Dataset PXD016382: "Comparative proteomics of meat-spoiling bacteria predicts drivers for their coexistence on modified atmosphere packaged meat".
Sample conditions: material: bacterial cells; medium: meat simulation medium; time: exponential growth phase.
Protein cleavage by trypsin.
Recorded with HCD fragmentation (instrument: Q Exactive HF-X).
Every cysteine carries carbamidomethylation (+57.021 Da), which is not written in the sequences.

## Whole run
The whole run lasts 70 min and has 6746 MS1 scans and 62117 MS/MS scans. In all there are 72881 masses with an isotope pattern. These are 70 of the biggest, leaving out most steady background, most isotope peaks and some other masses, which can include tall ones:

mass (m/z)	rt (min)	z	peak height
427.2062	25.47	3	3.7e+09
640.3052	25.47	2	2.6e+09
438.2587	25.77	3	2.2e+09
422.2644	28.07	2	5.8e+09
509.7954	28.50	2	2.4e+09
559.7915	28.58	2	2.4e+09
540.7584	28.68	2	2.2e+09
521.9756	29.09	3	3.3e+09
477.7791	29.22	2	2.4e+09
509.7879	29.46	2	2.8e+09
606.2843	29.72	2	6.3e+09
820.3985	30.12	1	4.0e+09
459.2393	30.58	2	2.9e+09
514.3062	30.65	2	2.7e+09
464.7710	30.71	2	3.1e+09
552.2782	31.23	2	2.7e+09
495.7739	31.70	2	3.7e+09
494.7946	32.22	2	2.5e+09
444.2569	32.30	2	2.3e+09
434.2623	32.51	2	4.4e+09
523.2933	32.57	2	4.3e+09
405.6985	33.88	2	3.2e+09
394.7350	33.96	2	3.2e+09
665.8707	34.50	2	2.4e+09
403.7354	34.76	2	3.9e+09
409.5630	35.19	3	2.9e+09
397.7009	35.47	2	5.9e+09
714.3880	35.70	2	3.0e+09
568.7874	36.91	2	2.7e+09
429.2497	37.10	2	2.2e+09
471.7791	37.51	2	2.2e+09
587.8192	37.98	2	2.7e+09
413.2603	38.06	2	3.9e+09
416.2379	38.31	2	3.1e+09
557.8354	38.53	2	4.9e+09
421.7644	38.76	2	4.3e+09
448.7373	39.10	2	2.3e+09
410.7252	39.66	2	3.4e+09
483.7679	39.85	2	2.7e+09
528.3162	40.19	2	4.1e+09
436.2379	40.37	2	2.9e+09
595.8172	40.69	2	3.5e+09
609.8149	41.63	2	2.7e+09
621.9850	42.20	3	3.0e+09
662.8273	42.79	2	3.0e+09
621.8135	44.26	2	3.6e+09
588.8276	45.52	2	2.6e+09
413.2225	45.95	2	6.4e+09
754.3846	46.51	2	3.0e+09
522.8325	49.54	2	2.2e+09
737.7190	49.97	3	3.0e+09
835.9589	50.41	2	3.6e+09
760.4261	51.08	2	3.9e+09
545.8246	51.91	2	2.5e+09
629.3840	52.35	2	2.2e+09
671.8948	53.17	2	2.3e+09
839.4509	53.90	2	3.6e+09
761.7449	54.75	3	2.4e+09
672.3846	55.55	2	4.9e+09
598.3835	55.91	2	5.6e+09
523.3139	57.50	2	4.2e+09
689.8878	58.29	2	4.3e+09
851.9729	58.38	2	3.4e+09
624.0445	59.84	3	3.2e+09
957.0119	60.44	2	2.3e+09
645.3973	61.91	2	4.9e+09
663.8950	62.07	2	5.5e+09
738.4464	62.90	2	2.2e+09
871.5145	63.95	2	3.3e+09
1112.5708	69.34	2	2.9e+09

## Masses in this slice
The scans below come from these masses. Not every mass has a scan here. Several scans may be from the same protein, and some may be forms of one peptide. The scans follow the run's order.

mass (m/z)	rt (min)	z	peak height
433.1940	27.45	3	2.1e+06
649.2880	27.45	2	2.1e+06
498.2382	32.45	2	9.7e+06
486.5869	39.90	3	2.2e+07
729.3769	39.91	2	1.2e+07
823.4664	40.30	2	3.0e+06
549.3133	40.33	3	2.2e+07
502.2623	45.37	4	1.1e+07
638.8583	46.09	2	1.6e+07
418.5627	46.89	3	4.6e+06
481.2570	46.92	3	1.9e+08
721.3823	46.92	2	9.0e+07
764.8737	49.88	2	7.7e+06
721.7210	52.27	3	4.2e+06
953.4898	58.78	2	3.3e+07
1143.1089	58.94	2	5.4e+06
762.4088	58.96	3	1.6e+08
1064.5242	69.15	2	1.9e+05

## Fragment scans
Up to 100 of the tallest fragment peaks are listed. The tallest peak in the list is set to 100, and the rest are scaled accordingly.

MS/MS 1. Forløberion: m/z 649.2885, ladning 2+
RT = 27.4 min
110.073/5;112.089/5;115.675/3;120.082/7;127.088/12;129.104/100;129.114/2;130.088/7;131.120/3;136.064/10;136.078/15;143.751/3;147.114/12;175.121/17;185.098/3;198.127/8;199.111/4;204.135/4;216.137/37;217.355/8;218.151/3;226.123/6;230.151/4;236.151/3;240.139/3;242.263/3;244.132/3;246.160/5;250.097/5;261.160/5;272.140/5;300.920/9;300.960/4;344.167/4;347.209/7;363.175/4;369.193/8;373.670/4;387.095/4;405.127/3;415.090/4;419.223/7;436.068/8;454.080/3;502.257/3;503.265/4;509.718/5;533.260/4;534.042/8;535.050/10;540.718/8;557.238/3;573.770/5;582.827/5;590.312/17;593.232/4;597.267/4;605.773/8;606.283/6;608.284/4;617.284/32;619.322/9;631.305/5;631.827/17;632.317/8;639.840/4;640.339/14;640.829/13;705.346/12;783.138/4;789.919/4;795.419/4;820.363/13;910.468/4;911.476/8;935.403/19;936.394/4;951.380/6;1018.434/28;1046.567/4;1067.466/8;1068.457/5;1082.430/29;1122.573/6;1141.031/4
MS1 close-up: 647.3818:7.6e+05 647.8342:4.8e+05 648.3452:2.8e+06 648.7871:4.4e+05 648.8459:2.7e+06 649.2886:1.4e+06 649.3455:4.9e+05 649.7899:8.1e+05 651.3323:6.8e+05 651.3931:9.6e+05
Assignments: 112.089 is imm. R-NH3 | 129.114 is imm. R | 175.121 is y1 | 198.127 is b2-H2O | 199.111 is b2-NH3 | 216.137 is b2 | 246.160 is y2 | 344.167 is y6-H2O++ | 347.209 is y3 | 363.175 is b3 | 573.770 is y10-CH4SO++ | 590.312 is y5 | 593.232 is b5 | 605.773 is y10++ | 617.284 is precursor-CH4SO++ | 705.346 is y6 | 820.363 is y7 | 935.403 is y8 | 1018.434 is y9-CH4SO | 1082.430 is y9
Likeliest peptide: SKM(ox)DDN(deam)GWTAR
Confidence: 0.99

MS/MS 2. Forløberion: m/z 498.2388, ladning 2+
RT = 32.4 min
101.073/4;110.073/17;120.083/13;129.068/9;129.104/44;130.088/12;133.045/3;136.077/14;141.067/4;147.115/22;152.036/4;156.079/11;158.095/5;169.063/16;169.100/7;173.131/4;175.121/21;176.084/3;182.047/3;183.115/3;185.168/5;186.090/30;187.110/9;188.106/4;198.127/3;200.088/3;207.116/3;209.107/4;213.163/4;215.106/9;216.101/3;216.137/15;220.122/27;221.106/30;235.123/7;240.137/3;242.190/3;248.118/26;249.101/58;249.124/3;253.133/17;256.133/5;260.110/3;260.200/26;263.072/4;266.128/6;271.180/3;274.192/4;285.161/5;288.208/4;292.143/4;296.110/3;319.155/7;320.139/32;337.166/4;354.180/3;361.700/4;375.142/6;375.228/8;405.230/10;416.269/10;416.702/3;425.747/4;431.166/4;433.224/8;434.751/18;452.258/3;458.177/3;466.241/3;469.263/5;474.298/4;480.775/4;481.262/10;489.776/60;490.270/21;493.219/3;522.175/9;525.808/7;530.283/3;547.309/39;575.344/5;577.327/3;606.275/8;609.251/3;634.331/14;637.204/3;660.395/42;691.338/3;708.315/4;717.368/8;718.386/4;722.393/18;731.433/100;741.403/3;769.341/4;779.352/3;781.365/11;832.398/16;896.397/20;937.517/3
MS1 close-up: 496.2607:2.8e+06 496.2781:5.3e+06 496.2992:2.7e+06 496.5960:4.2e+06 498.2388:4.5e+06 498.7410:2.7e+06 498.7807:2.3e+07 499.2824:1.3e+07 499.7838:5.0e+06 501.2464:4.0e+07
Assignments: 129.104 is y1-H2O | 130.088 is y1-NH3 | 133.045 is imm. C(cam) | 147.115 is y1 | 187.110 is a2 | 215.106 is b2 | 242.190 is y2-H2O | 260.200 is y2 | 375.228 is y3 | 458.177 is b4-CH4SO | 474.298 is y4 | 522.175 is b4 | 634.331 is y5 | 717.368 is y6-CH4SO | 781.365 is y6 | 832.398 is y7-CH4SO | 896.397 is y7
Likeliest peptide: VDM(ox)CVDLK
Confidence: 0.90

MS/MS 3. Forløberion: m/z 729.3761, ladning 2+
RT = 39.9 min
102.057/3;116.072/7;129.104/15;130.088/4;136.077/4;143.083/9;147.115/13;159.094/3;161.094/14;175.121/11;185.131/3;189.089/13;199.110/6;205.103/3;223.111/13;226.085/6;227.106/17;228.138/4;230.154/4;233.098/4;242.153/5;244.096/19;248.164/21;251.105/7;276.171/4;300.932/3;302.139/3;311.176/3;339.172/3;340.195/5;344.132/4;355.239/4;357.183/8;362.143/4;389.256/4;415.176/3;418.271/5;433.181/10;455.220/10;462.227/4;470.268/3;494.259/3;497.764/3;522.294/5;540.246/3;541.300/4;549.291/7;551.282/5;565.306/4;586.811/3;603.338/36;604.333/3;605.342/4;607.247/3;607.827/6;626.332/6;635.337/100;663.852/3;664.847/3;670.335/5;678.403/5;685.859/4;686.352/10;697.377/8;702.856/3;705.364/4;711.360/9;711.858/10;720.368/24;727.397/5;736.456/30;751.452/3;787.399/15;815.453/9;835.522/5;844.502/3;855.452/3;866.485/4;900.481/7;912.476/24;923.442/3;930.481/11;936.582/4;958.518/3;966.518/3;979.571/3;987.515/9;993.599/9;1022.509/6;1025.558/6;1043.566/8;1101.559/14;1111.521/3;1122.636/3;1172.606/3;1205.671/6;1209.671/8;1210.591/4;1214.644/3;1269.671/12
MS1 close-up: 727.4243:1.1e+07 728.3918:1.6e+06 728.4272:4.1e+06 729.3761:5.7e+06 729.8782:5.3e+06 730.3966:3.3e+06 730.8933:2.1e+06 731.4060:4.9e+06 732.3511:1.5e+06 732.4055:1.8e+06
Assignments: 102.057 is imm. E | 129.104 is y1-H2O | 130.088 is y1-NH3 | 147.115 is y1 | 161.094 is a2 | 189.089 is b2 | 230.154 is y2-H2O | 248.164 is y2 | 418.271 is y4 | 455.220 is internal PELD | 522.294 is y9++ | 565.306 is y5 | 586.811 is y10++ | 603.338 is y11-CH4SO++ | 626.332 is y11-H2O++ | 635.337 is y11++ | 685.859 is y12++ | 697.377 is precursor-CH4SO++ | 705.364 is internal PELDHL | 720.368 is precursor-H2O++ | 751.452 is y7-CH4SO | 815.453 is y7 | 866.485 is y8-CH4SO | 912.476 is y8-H2O | 930.481 is y8 | 979.571 is y9-CH4SO | 1025.558 is y9-H2O | 1043.566 is y9 | 1111.521 is b10 | 1172.606 is y10 | 1205.671 is y11-CH4SO | 1210.591 is b11 | 1269.671 is y11
Likeliest peptide: STPELDHLM(ox)AVTK
Confidence: 0.99

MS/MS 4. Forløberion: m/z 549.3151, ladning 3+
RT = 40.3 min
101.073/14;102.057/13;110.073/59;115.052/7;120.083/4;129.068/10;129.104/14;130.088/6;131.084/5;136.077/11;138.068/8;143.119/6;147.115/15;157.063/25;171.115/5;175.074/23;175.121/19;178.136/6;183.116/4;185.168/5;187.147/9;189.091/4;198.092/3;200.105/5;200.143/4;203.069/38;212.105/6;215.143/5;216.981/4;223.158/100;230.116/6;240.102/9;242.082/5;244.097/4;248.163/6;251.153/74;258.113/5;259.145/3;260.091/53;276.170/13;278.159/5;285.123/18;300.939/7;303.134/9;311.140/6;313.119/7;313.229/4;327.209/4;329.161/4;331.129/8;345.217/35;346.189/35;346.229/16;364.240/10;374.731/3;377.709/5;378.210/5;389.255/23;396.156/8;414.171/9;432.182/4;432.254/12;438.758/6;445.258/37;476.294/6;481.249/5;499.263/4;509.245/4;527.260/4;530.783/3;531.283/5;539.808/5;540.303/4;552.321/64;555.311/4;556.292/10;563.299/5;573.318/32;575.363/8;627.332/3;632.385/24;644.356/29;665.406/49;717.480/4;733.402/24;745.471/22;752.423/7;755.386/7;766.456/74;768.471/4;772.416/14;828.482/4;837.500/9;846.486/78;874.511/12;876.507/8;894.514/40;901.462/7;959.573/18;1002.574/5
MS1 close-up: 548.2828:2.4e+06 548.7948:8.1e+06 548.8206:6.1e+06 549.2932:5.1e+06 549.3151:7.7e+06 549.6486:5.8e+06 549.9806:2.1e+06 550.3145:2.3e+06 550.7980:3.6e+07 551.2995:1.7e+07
Assignments: 101.073 is imm. Q | 102.057 is imm. E | 136.077 is imm. Y | 175.121 is y1 | 183.116 is b2-NH3 | 200.143 is b2 | 313.229 is b3 | 329.161 is y3-NH3 | 346.189 is y3 | 445.258 is y4 | 476.294 is b4 | 499.263 is y9-NH3++ | 556.292 is y5-NH3 | 573.318 is y5 | 575.363 is b5 | 627.332 is y6-NH3 | 632.385 is b6 | 644.356 is y6 | 717.480 is a7 | 745.471 is b7 | 755.386 is y7-NH3 | 772.416 is y7 | 874.511 is b8 | 901.462 is y8 | 1002.574 is b9
Likeliest peptide: KALYVGIEQAQVGNR
Confidence: 0.99
Further peaks fit a co-eluting peptide: SDGATLYITR/2 at m/z 548.80, with 203.069 is b2 | 260.091 is b3 | 276.170 is y2 | 331.129 is b4 | 389.255 is y3 | 432.182 is b5 | 552.321 is y4 | 665.406 is y5 | 766.456 is y6 | 837.500 is y7 | 894.514 is y8

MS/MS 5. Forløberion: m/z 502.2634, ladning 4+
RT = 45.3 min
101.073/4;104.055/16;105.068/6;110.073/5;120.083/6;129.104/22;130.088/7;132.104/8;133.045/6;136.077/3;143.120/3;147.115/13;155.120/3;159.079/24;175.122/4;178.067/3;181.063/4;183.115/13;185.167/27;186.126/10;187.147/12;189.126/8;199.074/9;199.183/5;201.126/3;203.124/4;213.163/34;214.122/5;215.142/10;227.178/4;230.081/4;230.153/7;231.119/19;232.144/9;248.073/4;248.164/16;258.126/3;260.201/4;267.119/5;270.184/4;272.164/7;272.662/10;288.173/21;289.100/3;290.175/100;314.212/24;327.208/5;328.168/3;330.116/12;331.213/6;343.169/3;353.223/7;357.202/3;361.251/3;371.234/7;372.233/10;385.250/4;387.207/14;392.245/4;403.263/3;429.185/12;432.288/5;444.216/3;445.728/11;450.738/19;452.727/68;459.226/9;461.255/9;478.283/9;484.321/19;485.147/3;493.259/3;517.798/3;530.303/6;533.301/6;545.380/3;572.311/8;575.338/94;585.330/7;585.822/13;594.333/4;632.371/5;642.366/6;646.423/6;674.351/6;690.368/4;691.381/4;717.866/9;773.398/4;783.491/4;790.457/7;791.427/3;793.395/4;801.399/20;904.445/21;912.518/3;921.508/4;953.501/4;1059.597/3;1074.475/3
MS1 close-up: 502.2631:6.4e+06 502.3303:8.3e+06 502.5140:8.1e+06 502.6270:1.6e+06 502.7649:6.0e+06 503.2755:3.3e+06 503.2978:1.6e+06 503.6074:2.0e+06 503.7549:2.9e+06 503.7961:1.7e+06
Assignments: 101.073 is imm. Q | 110.073 is imm. H | 120.083 is imm. F | 129.104 is y1-H2O | 130.088 is y1-NH3 | 133.045 is imm. C(cam) | 147.115 is y1 | 230.153 is b2 | 248.164 is y2 | 361.251 is y3 | 392.245 is y7++ | 432.288 is y4 | 459.226 is b5 | 530.303 is y9++ | 572.311 is b6 | 585.330 is y10-H2O++ | 585.822 is y10-NH3++ | 594.333 is y10++ | 646.423 is y6 | 674.351 is y11++ | 717.866 is y12++ | 912.518 is y8 | 1059.597 is y9
Likeliest peptide: TKDGGLSCQFEHTLAITK
Confidence: 0.45
Competing matches: TKDGGISCQFEHTLAITK (0.45)
Leucine and isoleucine cannot be told apart here.

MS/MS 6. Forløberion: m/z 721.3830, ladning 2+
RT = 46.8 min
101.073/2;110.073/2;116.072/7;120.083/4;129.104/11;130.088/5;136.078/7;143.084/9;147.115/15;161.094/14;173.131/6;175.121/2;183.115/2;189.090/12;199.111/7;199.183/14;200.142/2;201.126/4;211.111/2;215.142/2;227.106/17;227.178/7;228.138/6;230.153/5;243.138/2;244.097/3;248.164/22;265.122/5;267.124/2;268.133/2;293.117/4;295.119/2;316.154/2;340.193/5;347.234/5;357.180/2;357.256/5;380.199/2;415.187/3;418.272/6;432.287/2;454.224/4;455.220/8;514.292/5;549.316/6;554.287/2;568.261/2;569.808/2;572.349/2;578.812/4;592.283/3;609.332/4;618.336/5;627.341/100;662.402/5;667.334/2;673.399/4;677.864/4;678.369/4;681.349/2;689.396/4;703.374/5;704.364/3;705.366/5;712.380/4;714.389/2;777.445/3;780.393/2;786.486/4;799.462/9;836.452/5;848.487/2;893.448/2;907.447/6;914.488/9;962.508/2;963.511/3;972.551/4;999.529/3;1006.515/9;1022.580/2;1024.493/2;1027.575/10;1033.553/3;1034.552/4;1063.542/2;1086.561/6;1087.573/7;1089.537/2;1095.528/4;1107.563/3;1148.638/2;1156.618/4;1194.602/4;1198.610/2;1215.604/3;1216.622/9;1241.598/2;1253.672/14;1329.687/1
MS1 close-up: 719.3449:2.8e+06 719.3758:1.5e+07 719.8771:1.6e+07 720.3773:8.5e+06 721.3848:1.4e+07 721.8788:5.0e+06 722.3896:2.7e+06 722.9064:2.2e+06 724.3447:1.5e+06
Against scan 3, the neutral mass is about 15.99 Da lighter. Recurring here: that scan's b2, y1, y2 and y4. Shifted by that mass: scan 3's b10 to 1095.528, b11 to 1194.602, y5 to 549.316, y7 to 799.462, y8 to 914.488.
Assignments: 110.073 is imm. H | 129.104 is y1-H2O | 130.088 is y1-NH3 | 147.115 is y1 | 161.094 is a2 | 189.090 is b2 | 199.111 is internal TP | 215.142 is internal EL-CO | 227.106 is internal PE | 230.153 is y2-H2O | 243.138 is internal EL | 248.164 is y2 | 268.133 is b3-H2O | 340.193 is internal PEL | 347.234 is y3 | 415.187 is b4 | 418.272 is y4 | 455.220 is internal PELD | 514.292 is y9++ | 549.316 is y5 | 569.808 is y10-H2O++ | 578.812 is y10++ | 592.283 is internal PELDH | 618.336 is y11-H2O++ | 627.341 is y11++ | 662.402 is y6 | 677.864 is y12++ | 705.366 is internal PELDHL | 712.380 is precursor-H2O++ | 799.462 is y7 | 893.448 is b8 | 914.488 is y8 | 1024.493 is b9 | 1027.575 is y9 | 1095.528 is b10 | 1156.618 is y10 | 1194.602 is b11 | 1253.672 is y11
Likeliest peptide: STPELDHLMAVTK
Confidence: 0.99
Further peaks fit a co-eluting peptide: SIDADYVM(ox)VTVGR/2 at m/z 721.36, with 175.121 is y1 | 201.126 is b2 | 316.154 is b3 | 678.369 is y6 | 777.445 is y7 | 1241.598 is y11

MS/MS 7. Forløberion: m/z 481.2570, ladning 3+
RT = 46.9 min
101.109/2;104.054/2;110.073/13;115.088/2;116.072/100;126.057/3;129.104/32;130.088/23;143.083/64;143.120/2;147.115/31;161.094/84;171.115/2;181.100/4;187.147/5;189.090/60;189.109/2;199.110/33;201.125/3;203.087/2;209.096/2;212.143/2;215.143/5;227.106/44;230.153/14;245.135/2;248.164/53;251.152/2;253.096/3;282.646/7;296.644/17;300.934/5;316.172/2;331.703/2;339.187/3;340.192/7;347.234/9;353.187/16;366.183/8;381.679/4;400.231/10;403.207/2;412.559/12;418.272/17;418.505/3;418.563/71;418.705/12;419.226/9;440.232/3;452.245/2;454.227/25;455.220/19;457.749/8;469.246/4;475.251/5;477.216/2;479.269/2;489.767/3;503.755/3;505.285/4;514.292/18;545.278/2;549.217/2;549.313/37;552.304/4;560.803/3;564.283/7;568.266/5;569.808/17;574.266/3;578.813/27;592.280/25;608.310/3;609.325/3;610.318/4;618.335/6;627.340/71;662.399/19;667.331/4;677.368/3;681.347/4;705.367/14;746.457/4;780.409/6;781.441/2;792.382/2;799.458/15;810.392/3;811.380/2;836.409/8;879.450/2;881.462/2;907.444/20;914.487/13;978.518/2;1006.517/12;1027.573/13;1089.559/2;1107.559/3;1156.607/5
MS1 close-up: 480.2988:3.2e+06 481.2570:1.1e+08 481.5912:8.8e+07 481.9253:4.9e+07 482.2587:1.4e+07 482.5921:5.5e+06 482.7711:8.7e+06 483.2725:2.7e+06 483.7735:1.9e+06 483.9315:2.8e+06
The same neutral mass as scan 6, in a different charge state and at about the same time. Recurring here: scan 6's y5, y6, y7, y8, y9, y9++, y10++ and y11++.
Assignments: 101.109 is imm. K | 104.054 is imm. M | 110.073 is imm. H | 116.072 is y2-NH3++ | 129.104 is y1-H2O | 130.088 is y1-NH3 | 143.120 is internal AV-CO | 147.115 is y1 | 161.094 is a2 | 171.115 is internal AV | 181.100 is internal TP-H2O | 189.090 is b2 | 199.110 is internal TP | 201.125 is y4-NH3++ | 203.087 is internal MA | 209.096 is internal PE-H2O | 227.106 is internal PE | 230.153 is y2-H2O | 245.135 is internal LM | 248.164 is y2 | 251.152 is internal HL | 253.096 is internal DH | 316.172 is internal LMA | 331.703 is y6++ | 340.192 is internal PEL | 347.234 is y3 | 366.183 is internal LDH | 381.679 is b7-H2O++ | 400.231 is y7++ | 403.207 is internal MAVT | 418.272 is y4 | 418.563 is y11+++ | 452.245 is y12+++ | 455.220 is internal PELD | 457.749 is y8++ | 475.251 is precursor-H2O+++ | 479.269 is internal LDHL | 505.285 is y9-H2O++ | 514.292 is y9++ | 549.313 is y5 | 569.808 is y10-H2O++ | 578.813 is y10++ | 592.280 is internal PELDH | 618.335 is y11-H2O++ | 627.340 is y11++ | 662.399 is y6 | 705.367 is internal PELDHL | 799.458 is y7 | 914.487 is y8 | 1027.573 is y9
Likeliest peptide: STPELDHLMAVTK
Confidence: 0.99

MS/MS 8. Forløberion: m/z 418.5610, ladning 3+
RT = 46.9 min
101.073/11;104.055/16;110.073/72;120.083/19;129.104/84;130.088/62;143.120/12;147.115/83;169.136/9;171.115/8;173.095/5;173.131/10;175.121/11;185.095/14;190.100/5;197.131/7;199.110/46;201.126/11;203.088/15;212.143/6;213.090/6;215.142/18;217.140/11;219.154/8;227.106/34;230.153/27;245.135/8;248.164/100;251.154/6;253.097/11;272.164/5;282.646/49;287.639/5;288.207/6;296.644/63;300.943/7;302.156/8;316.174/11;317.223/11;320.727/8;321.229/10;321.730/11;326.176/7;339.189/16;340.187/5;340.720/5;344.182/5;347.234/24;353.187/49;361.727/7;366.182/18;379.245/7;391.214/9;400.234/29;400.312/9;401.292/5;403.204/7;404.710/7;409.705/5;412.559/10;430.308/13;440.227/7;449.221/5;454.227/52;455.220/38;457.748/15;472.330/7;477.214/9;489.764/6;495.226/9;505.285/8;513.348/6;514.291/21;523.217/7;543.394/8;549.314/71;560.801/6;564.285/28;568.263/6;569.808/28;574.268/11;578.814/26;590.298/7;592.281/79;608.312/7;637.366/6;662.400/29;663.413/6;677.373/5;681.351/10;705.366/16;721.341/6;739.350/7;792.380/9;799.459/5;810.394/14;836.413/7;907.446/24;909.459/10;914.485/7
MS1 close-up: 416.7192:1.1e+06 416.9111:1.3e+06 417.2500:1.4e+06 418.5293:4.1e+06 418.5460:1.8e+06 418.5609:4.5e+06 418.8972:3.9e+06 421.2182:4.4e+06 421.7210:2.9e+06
Compared with scan 7, the neutral mass is about 188.09 Da lighter. The two peak together, so the shorter may have broken off the longer in the ion source. Recurring here: that scan's y5, y6, y7, y7++, y8, y8++, y9++ and y10++.
Assignments: 104.055 is imm. M | 110.073 is imm. H | 129.104 is y1-H2O | 130.088 is y1-NH3 | 143.120 is internal AV-CO | 147.115 is y1 | 171.115 is internal AV | 199.110 is a2 | 201.126 is y4-NH3++ | 203.088 is internal MA | 217.140 is internal LM-CO | 227.106 is b2 | 230.153 is y2-H2O | 245.135 is internal LM | 248.164 is y2 | 251.154 is internal HL | 253.097 is internal DH | 272.164 is internal AVT | 287.639 is b5-H2O++ | 296.644 is b5++ | 302.156 is internal MAV | 316.174 is internal LMA | 340.187 is b3 | 344.182 is b6-H2O++ | 347.234 is y3 | 353.187 is b6++ | 366.182 is internal LDH | 400.234 is y7++ | 403.204 is internal MAVT | 409.705 is b7-H2O++ | 412.559 is precursor-H2O+++ | 454.227 is b8++ | 455.220 is b4 | 457.748 is y8++ | 495.226 is internal ELDH | 505.285 is y9-H2O++ | 514.291 is y9++ | 549.314 is y5 | 564.285 is a5 | 569.808 is y10-H2O++ | 574.268 is b5-H2O | 578.814 is y10++ | 592.281 is b5 | 662.400 is y6 | 677.373 is a6 | 705.366 is b6 | 799.459 is y7 | 836.413 is b7 | 907.446 is b8 | 914.485 is y8
Likeliest peptide: PELDHLMAVTK
Confidence: 0.99

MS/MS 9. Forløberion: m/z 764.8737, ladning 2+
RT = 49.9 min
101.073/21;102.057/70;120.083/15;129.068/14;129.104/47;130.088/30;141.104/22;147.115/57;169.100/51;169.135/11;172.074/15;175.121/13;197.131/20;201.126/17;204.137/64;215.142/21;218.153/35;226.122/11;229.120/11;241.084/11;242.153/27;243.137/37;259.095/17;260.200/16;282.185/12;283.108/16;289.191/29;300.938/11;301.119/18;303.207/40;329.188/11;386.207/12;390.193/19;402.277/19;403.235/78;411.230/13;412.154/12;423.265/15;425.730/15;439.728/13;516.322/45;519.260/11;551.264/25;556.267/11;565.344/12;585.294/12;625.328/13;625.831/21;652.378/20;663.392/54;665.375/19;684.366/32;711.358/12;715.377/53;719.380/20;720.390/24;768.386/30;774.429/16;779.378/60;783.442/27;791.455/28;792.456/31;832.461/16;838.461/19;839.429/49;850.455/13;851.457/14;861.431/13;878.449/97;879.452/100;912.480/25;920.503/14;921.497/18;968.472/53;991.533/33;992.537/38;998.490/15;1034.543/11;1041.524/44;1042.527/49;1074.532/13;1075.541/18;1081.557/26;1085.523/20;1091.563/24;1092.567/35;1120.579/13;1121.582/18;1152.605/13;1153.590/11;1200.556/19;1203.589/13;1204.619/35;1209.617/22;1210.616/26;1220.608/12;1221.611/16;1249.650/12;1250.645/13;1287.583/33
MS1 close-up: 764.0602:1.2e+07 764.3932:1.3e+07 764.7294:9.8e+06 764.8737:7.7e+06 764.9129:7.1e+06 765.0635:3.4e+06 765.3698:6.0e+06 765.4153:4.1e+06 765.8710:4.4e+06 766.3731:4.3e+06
Assignments: 101.073 is a2 | 129.068 is b2 | 129.104 is y1-H2O | 130.088 is y1-NH3 | 147.115 is y1 | 204.137 is y2 | 242.153 is b3 | 303.207 is y3 | 329.188 is b4 | 402.277 is y4 | 565.344 is y5 | 652.378 is y6 | 838.461 is y7 | 998.490 is y8 | 1085.523 is y9 | 1200.556 is y10 | 1287.583 is y11
Likeliest peptide: GALSDSCWSYVVGK
Confidence: 0.90
Further peaks fit a co-eluting peptide: KPTEEVVEEPAIEASEEYLK/3 at m/z 764.06, with 260.200 is y2 | 423.265 is y3 | 585.294 is b5 | 684.366 is b6 | 768.386 is y6 | 783.442 is b7 | 839.429 is y7 | 912.480 is b8 | 968.472 is y8 | 1041.524 is b9 | 1081.557 is y9 | 1209.617 is b11 | 1249.650 is y11

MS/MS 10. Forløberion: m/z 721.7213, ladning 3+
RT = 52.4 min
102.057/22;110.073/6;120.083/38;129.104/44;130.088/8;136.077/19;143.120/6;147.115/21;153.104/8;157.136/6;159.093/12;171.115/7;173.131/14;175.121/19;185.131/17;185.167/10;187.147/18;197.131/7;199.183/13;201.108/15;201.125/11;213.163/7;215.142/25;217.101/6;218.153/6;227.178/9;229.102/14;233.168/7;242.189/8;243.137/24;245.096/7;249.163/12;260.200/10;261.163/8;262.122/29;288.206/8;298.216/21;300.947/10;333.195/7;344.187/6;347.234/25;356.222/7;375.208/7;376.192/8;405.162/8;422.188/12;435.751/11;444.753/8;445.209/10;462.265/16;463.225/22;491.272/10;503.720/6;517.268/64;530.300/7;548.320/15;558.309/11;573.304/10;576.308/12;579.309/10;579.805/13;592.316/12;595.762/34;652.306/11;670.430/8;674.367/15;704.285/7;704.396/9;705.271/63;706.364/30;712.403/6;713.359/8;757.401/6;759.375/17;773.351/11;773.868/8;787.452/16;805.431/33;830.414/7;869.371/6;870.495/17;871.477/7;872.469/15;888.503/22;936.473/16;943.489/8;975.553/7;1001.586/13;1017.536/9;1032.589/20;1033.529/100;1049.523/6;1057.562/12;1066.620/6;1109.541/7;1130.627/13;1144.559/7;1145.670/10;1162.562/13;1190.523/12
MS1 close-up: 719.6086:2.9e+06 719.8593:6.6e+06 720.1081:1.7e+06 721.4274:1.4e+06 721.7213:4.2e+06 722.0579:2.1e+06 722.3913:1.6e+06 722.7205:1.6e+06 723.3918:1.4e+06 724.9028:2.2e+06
Assignments: 102.057 is imm. E | 129.104 is y1-H2O | 130.088 is y1-NH3 | 147.115 is y1 | 159.093 is imm. W | 242.189 is b2 | 333.195 is y2 | 344.187 is internal TIE | 435.751 is b8-H2O++ | 444.753 is b8++ | 491.272 is y4 | 517.268 is y9++ | 592.316 is y5 | 674.367 is b6 | 706.364 is y6 | 787.452 is b7 | 805.431 is y7 | 870.495 is b8-H2O | 871.477 is b8-NH3 | 888.503 is b8 | 936.473 is y8 | 1001.586 is b9 | 1033.529 is y9 | 1130.627 is b10 | 1144.559 is y10-H2O | 1162.562 is y10
Likeliest peptide: LKEGM(ox)VITIEPMVNTGTWK
Confidence: 0.99

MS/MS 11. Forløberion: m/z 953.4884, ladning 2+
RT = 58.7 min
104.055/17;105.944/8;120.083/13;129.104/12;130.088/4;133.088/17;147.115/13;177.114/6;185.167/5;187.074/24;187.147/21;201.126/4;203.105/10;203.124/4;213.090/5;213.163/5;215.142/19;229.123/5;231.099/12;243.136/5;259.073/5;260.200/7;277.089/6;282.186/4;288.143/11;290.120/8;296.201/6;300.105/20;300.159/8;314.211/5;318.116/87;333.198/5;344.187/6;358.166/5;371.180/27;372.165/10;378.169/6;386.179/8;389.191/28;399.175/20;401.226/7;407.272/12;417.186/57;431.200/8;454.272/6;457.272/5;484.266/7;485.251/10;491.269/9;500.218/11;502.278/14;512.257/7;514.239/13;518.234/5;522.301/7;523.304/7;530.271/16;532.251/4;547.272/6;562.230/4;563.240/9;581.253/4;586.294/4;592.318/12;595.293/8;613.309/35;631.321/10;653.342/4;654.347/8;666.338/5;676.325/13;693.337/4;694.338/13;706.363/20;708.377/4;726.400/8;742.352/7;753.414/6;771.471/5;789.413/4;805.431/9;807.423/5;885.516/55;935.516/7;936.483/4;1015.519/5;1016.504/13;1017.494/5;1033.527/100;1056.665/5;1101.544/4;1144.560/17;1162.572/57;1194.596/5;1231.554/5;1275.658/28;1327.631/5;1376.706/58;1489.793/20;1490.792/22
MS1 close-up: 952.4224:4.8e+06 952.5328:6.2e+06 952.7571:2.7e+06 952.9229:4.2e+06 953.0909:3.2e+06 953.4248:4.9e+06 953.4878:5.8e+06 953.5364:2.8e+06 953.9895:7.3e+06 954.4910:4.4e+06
Against scan 10, the neutral mass is about 257.18 Da lighter. Shared peaks include scan 10's y1, y2, y4, y5, y6, y7, y9 and y10. Shifted by that mass: scan 10's b6 to 417.186 (b4 here), b7 to 530.271 (b5 here), b8 to 631.321 (b6 here).
Assignments: 104.055 is imm. M | 129.104 is y1-H2O | 130.088 is y1-NH3 | 147.115 is y1 | 185.167 is internal VI-CO | 187.074 is b2 | 187.147 is internal IT-CO | 213.163 is internal VI | 215.142 is internal IT | 243.136 is internal IE | 288.143 is internal GMV | 290.120 is a3 | 296.201 is internal VIT-H2O | 300.105 is b3-H2O | 314.211 is internal VIT | 318.116 is b3 | 333.198 is y2 | 344.187 is internal TIE | 389.191 is a4 | 399.175 is b4-H2O | 401.226 is internal GMVI | 417.186 is b4 | 457.272 is internal ITIE | 491.269 is y4 | 502.278 is a5 | 512.257 is b5-H2O | 530.271 is b5 | 592.318 is y5 | 613.309 is b6-H2O | 631.321 is b6 | 706.363 is y6 | 726.400 is b7-H2O | 805.431 is y7 | 1015.519 is y9-H2O | 1016.504 is y9-NH3 | 1033.527 is y9 | 1101.544 is b10 | 1144.560 is y10-H2O | 1162.572 is y10 | 1275.658 is y11 | 1376.706 is y12 | 1489.793 is y13 | 1490.792 is y13 M+1
Likeliest peptide: EGMVITIEPMVNTGTWK
Confidence: 0.99

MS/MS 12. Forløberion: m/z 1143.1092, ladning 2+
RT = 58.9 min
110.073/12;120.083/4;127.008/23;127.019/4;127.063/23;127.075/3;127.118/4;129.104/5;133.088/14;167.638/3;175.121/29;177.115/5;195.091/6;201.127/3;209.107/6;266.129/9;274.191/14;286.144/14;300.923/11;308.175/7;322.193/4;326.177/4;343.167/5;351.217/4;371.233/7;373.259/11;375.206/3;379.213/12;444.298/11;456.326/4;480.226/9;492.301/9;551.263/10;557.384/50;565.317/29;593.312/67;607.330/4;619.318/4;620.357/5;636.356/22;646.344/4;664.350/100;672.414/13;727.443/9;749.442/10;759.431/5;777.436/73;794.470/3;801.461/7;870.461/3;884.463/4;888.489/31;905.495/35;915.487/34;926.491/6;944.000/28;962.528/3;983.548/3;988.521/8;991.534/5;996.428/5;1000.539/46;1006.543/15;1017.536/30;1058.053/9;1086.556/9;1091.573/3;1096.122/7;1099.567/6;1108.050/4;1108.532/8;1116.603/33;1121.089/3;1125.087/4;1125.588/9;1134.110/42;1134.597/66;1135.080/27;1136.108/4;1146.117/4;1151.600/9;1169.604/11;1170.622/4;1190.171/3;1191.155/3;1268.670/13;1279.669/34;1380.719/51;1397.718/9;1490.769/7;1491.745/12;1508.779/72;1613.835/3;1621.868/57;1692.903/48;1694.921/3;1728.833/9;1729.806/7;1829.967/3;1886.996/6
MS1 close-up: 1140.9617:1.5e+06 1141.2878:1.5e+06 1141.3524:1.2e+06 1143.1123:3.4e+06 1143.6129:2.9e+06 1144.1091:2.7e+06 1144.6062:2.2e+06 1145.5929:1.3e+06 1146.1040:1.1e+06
Assignments: 110.073 is imm. H | 175.121 is y1 | 195.091 is internal GH | 209.107 is internal HA | 266.129 is internal GHA | 274.191 is y2 | 286.144 is b3 | 308.175 is internal IGH | 322.193 is internal HAI | 343.167 is internal GDIG | 373.259 is y3 | 379.213 is internal IGHA | 444.298 is y4 | 557.384 is y5 | 565.317 is a6 | 593.312 is b6 | 636.356 is a7 | 646.344 is b7-H2O | 664.350 is b7 | 672.414 is y6 | 749.442 is a8 | 759.431 is b8-H2O | 777.436 is b8 | 801.461 is y7 | 888.489 is y8 | 905.495 is b9 | 915.487 is y16++ | 944.000 is y17++ | 991.534 is y18-H2O++ | 1000.539 is y18++ | 1006.543 is b10 | 1017.536 is y9 | 1058.053 is y19++ | 1086.556 is y20++ | 1116.603 is y10 | 1134.110 is precursor-H2O++ | 1134.597 is precursor-NH3++ | 1151.600 is b11-H2O | 1169.604 is b11 | 1268.670 is b12 | 1279.669 is y11 | 1380.719 is y12 | 1397.718 is b13 | 1490.769 is y13-H2O | 1491.745 is y13-NH3 | 1508.779 is y13 | 1621.868 is y14 | 1692.903 is y15 | 1728.833 is b16 | 1829.967 is y16 | 1886.996 is y17
Likeliest peptide: IGDIGHAIQTYVESEDLAVVR
Confidence: 0.99

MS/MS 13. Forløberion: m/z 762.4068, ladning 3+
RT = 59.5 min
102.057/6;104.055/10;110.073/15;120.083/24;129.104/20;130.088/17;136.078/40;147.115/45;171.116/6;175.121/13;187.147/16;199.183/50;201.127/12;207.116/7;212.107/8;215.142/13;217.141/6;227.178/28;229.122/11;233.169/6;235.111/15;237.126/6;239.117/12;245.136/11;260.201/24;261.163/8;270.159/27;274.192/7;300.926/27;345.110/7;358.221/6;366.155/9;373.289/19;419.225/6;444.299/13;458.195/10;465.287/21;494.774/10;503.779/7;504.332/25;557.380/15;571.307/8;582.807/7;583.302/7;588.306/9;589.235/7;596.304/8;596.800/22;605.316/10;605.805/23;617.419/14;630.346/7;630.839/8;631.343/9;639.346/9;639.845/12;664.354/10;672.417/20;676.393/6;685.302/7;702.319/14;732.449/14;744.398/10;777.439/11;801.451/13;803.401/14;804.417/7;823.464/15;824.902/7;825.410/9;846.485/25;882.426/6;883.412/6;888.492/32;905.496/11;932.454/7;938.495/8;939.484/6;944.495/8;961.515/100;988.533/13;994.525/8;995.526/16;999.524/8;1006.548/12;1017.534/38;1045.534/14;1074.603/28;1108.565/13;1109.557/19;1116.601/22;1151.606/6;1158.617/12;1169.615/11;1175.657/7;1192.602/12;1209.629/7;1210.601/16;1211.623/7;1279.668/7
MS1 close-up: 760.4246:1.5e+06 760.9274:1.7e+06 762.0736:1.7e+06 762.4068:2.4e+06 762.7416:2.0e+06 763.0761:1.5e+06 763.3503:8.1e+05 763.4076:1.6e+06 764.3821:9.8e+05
The same neutral mass as scan 12, at another charge. The peaks in common include scan 12's y4, y5, y6, y7, y8, y9, y10 and y11.
Assignments: 102.057 is imm. E | 110.073 is imm. H | 136.078 is imm. Y | 171.116 is b2 | 175.121 is y1 | 274.192 is y2 | 444.299 is y4 | 494.774 is b10-H2O++ | 503.779 is b10++ | 557.380 is y5 | 631.343 is y11-H2O++ | 664.354 is b7 | 672.417 is y6 | 777.439 is b8 | 801.451 is y7 | 888.492 is y8 | 905.496 is b9 | 988.533 is b10-H2O | 999.524 is y9-H2O | 1006.548 is b10 | 1017.534 is y9 | 1116.601 is y10 | 1151.606 is b11-H2O | 1169.615 is b11 | 1279.668 is y11
Likeliest peptide: IGDIGHAIQTYVESEDLAVVR
Confidence: 0.99

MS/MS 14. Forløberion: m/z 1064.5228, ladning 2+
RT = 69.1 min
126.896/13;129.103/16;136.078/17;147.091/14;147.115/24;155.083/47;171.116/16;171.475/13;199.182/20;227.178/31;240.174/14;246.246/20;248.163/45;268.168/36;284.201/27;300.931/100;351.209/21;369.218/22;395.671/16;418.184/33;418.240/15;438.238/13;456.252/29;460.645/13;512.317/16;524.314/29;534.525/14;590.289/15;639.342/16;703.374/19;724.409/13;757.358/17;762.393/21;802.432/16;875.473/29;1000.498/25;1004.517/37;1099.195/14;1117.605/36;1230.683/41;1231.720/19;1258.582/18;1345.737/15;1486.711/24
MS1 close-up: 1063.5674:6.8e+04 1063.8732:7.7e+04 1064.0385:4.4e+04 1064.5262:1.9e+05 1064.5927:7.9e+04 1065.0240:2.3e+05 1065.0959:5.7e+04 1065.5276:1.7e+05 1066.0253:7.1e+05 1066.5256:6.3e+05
Assignments: 129.103 is y1-H2O | 136.078 is imm. Y | 147.115 is y1 | 155.083 is b2 | 240.174 is a3 | 248.163 is y2 | 268.168 is b3 | 351.209 is b4-H2O | 369.218 is b4 | 438.238 is b5-H2O | 456.252 is b5 | 524.314 is y4 | 639.342 is y5 | 757.358 is b7 | 1486.711 is y12
Likeliest peptide: PGITSWDIEEFVDDYITK
Confidence: 0.99

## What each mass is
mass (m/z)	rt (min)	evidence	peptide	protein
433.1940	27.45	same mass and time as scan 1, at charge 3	SKM(ox)DDN(deam)GWTAR	map
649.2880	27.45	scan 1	SKM(ox)DDN(deam)GWTAR	map
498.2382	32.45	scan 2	VDM(ox)CVDLK	map
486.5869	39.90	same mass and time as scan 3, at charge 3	STPELDHLM(ox)AVTK	map
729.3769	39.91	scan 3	STPELDHLM(ox)AVTK	map
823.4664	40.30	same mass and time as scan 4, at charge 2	KALYVGIEQAQVGNR	map
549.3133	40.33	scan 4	KALYVGIEQAQVGNR	map
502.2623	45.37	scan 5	TKDGGLSCQFEHTLAITK (I or L uncertain)	map
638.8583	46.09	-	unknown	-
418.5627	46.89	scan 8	PELDHLMAVTK	map
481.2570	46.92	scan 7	STPELDHLMAVTK	map
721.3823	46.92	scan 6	STPELDHLMAVTK	map
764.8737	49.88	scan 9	GALSDSCWSYVVGK	map
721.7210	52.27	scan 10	LKEGM(ox)VITIEPMVNTGTWK	map
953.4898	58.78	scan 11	EGMVITIEPMVNTGTWK	map
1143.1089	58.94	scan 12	IGDIGHAIQTYVESEDLAVVR	map
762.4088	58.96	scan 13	IGDIGHAIQTYVESEDLAVVR	map
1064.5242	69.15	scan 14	PGITSWDIEEFVDDYITK	map

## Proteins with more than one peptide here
- Scans 1, 2, 3, 4, 5, 6, 7, 8, 9, 10, 11, 12, 13 and 14: 11 peptides of Methionine aminopeptidase (map, A0A7Z8D0P1). These scans cover residues 33-50, 93-163 and 192-239 of its 251 residues.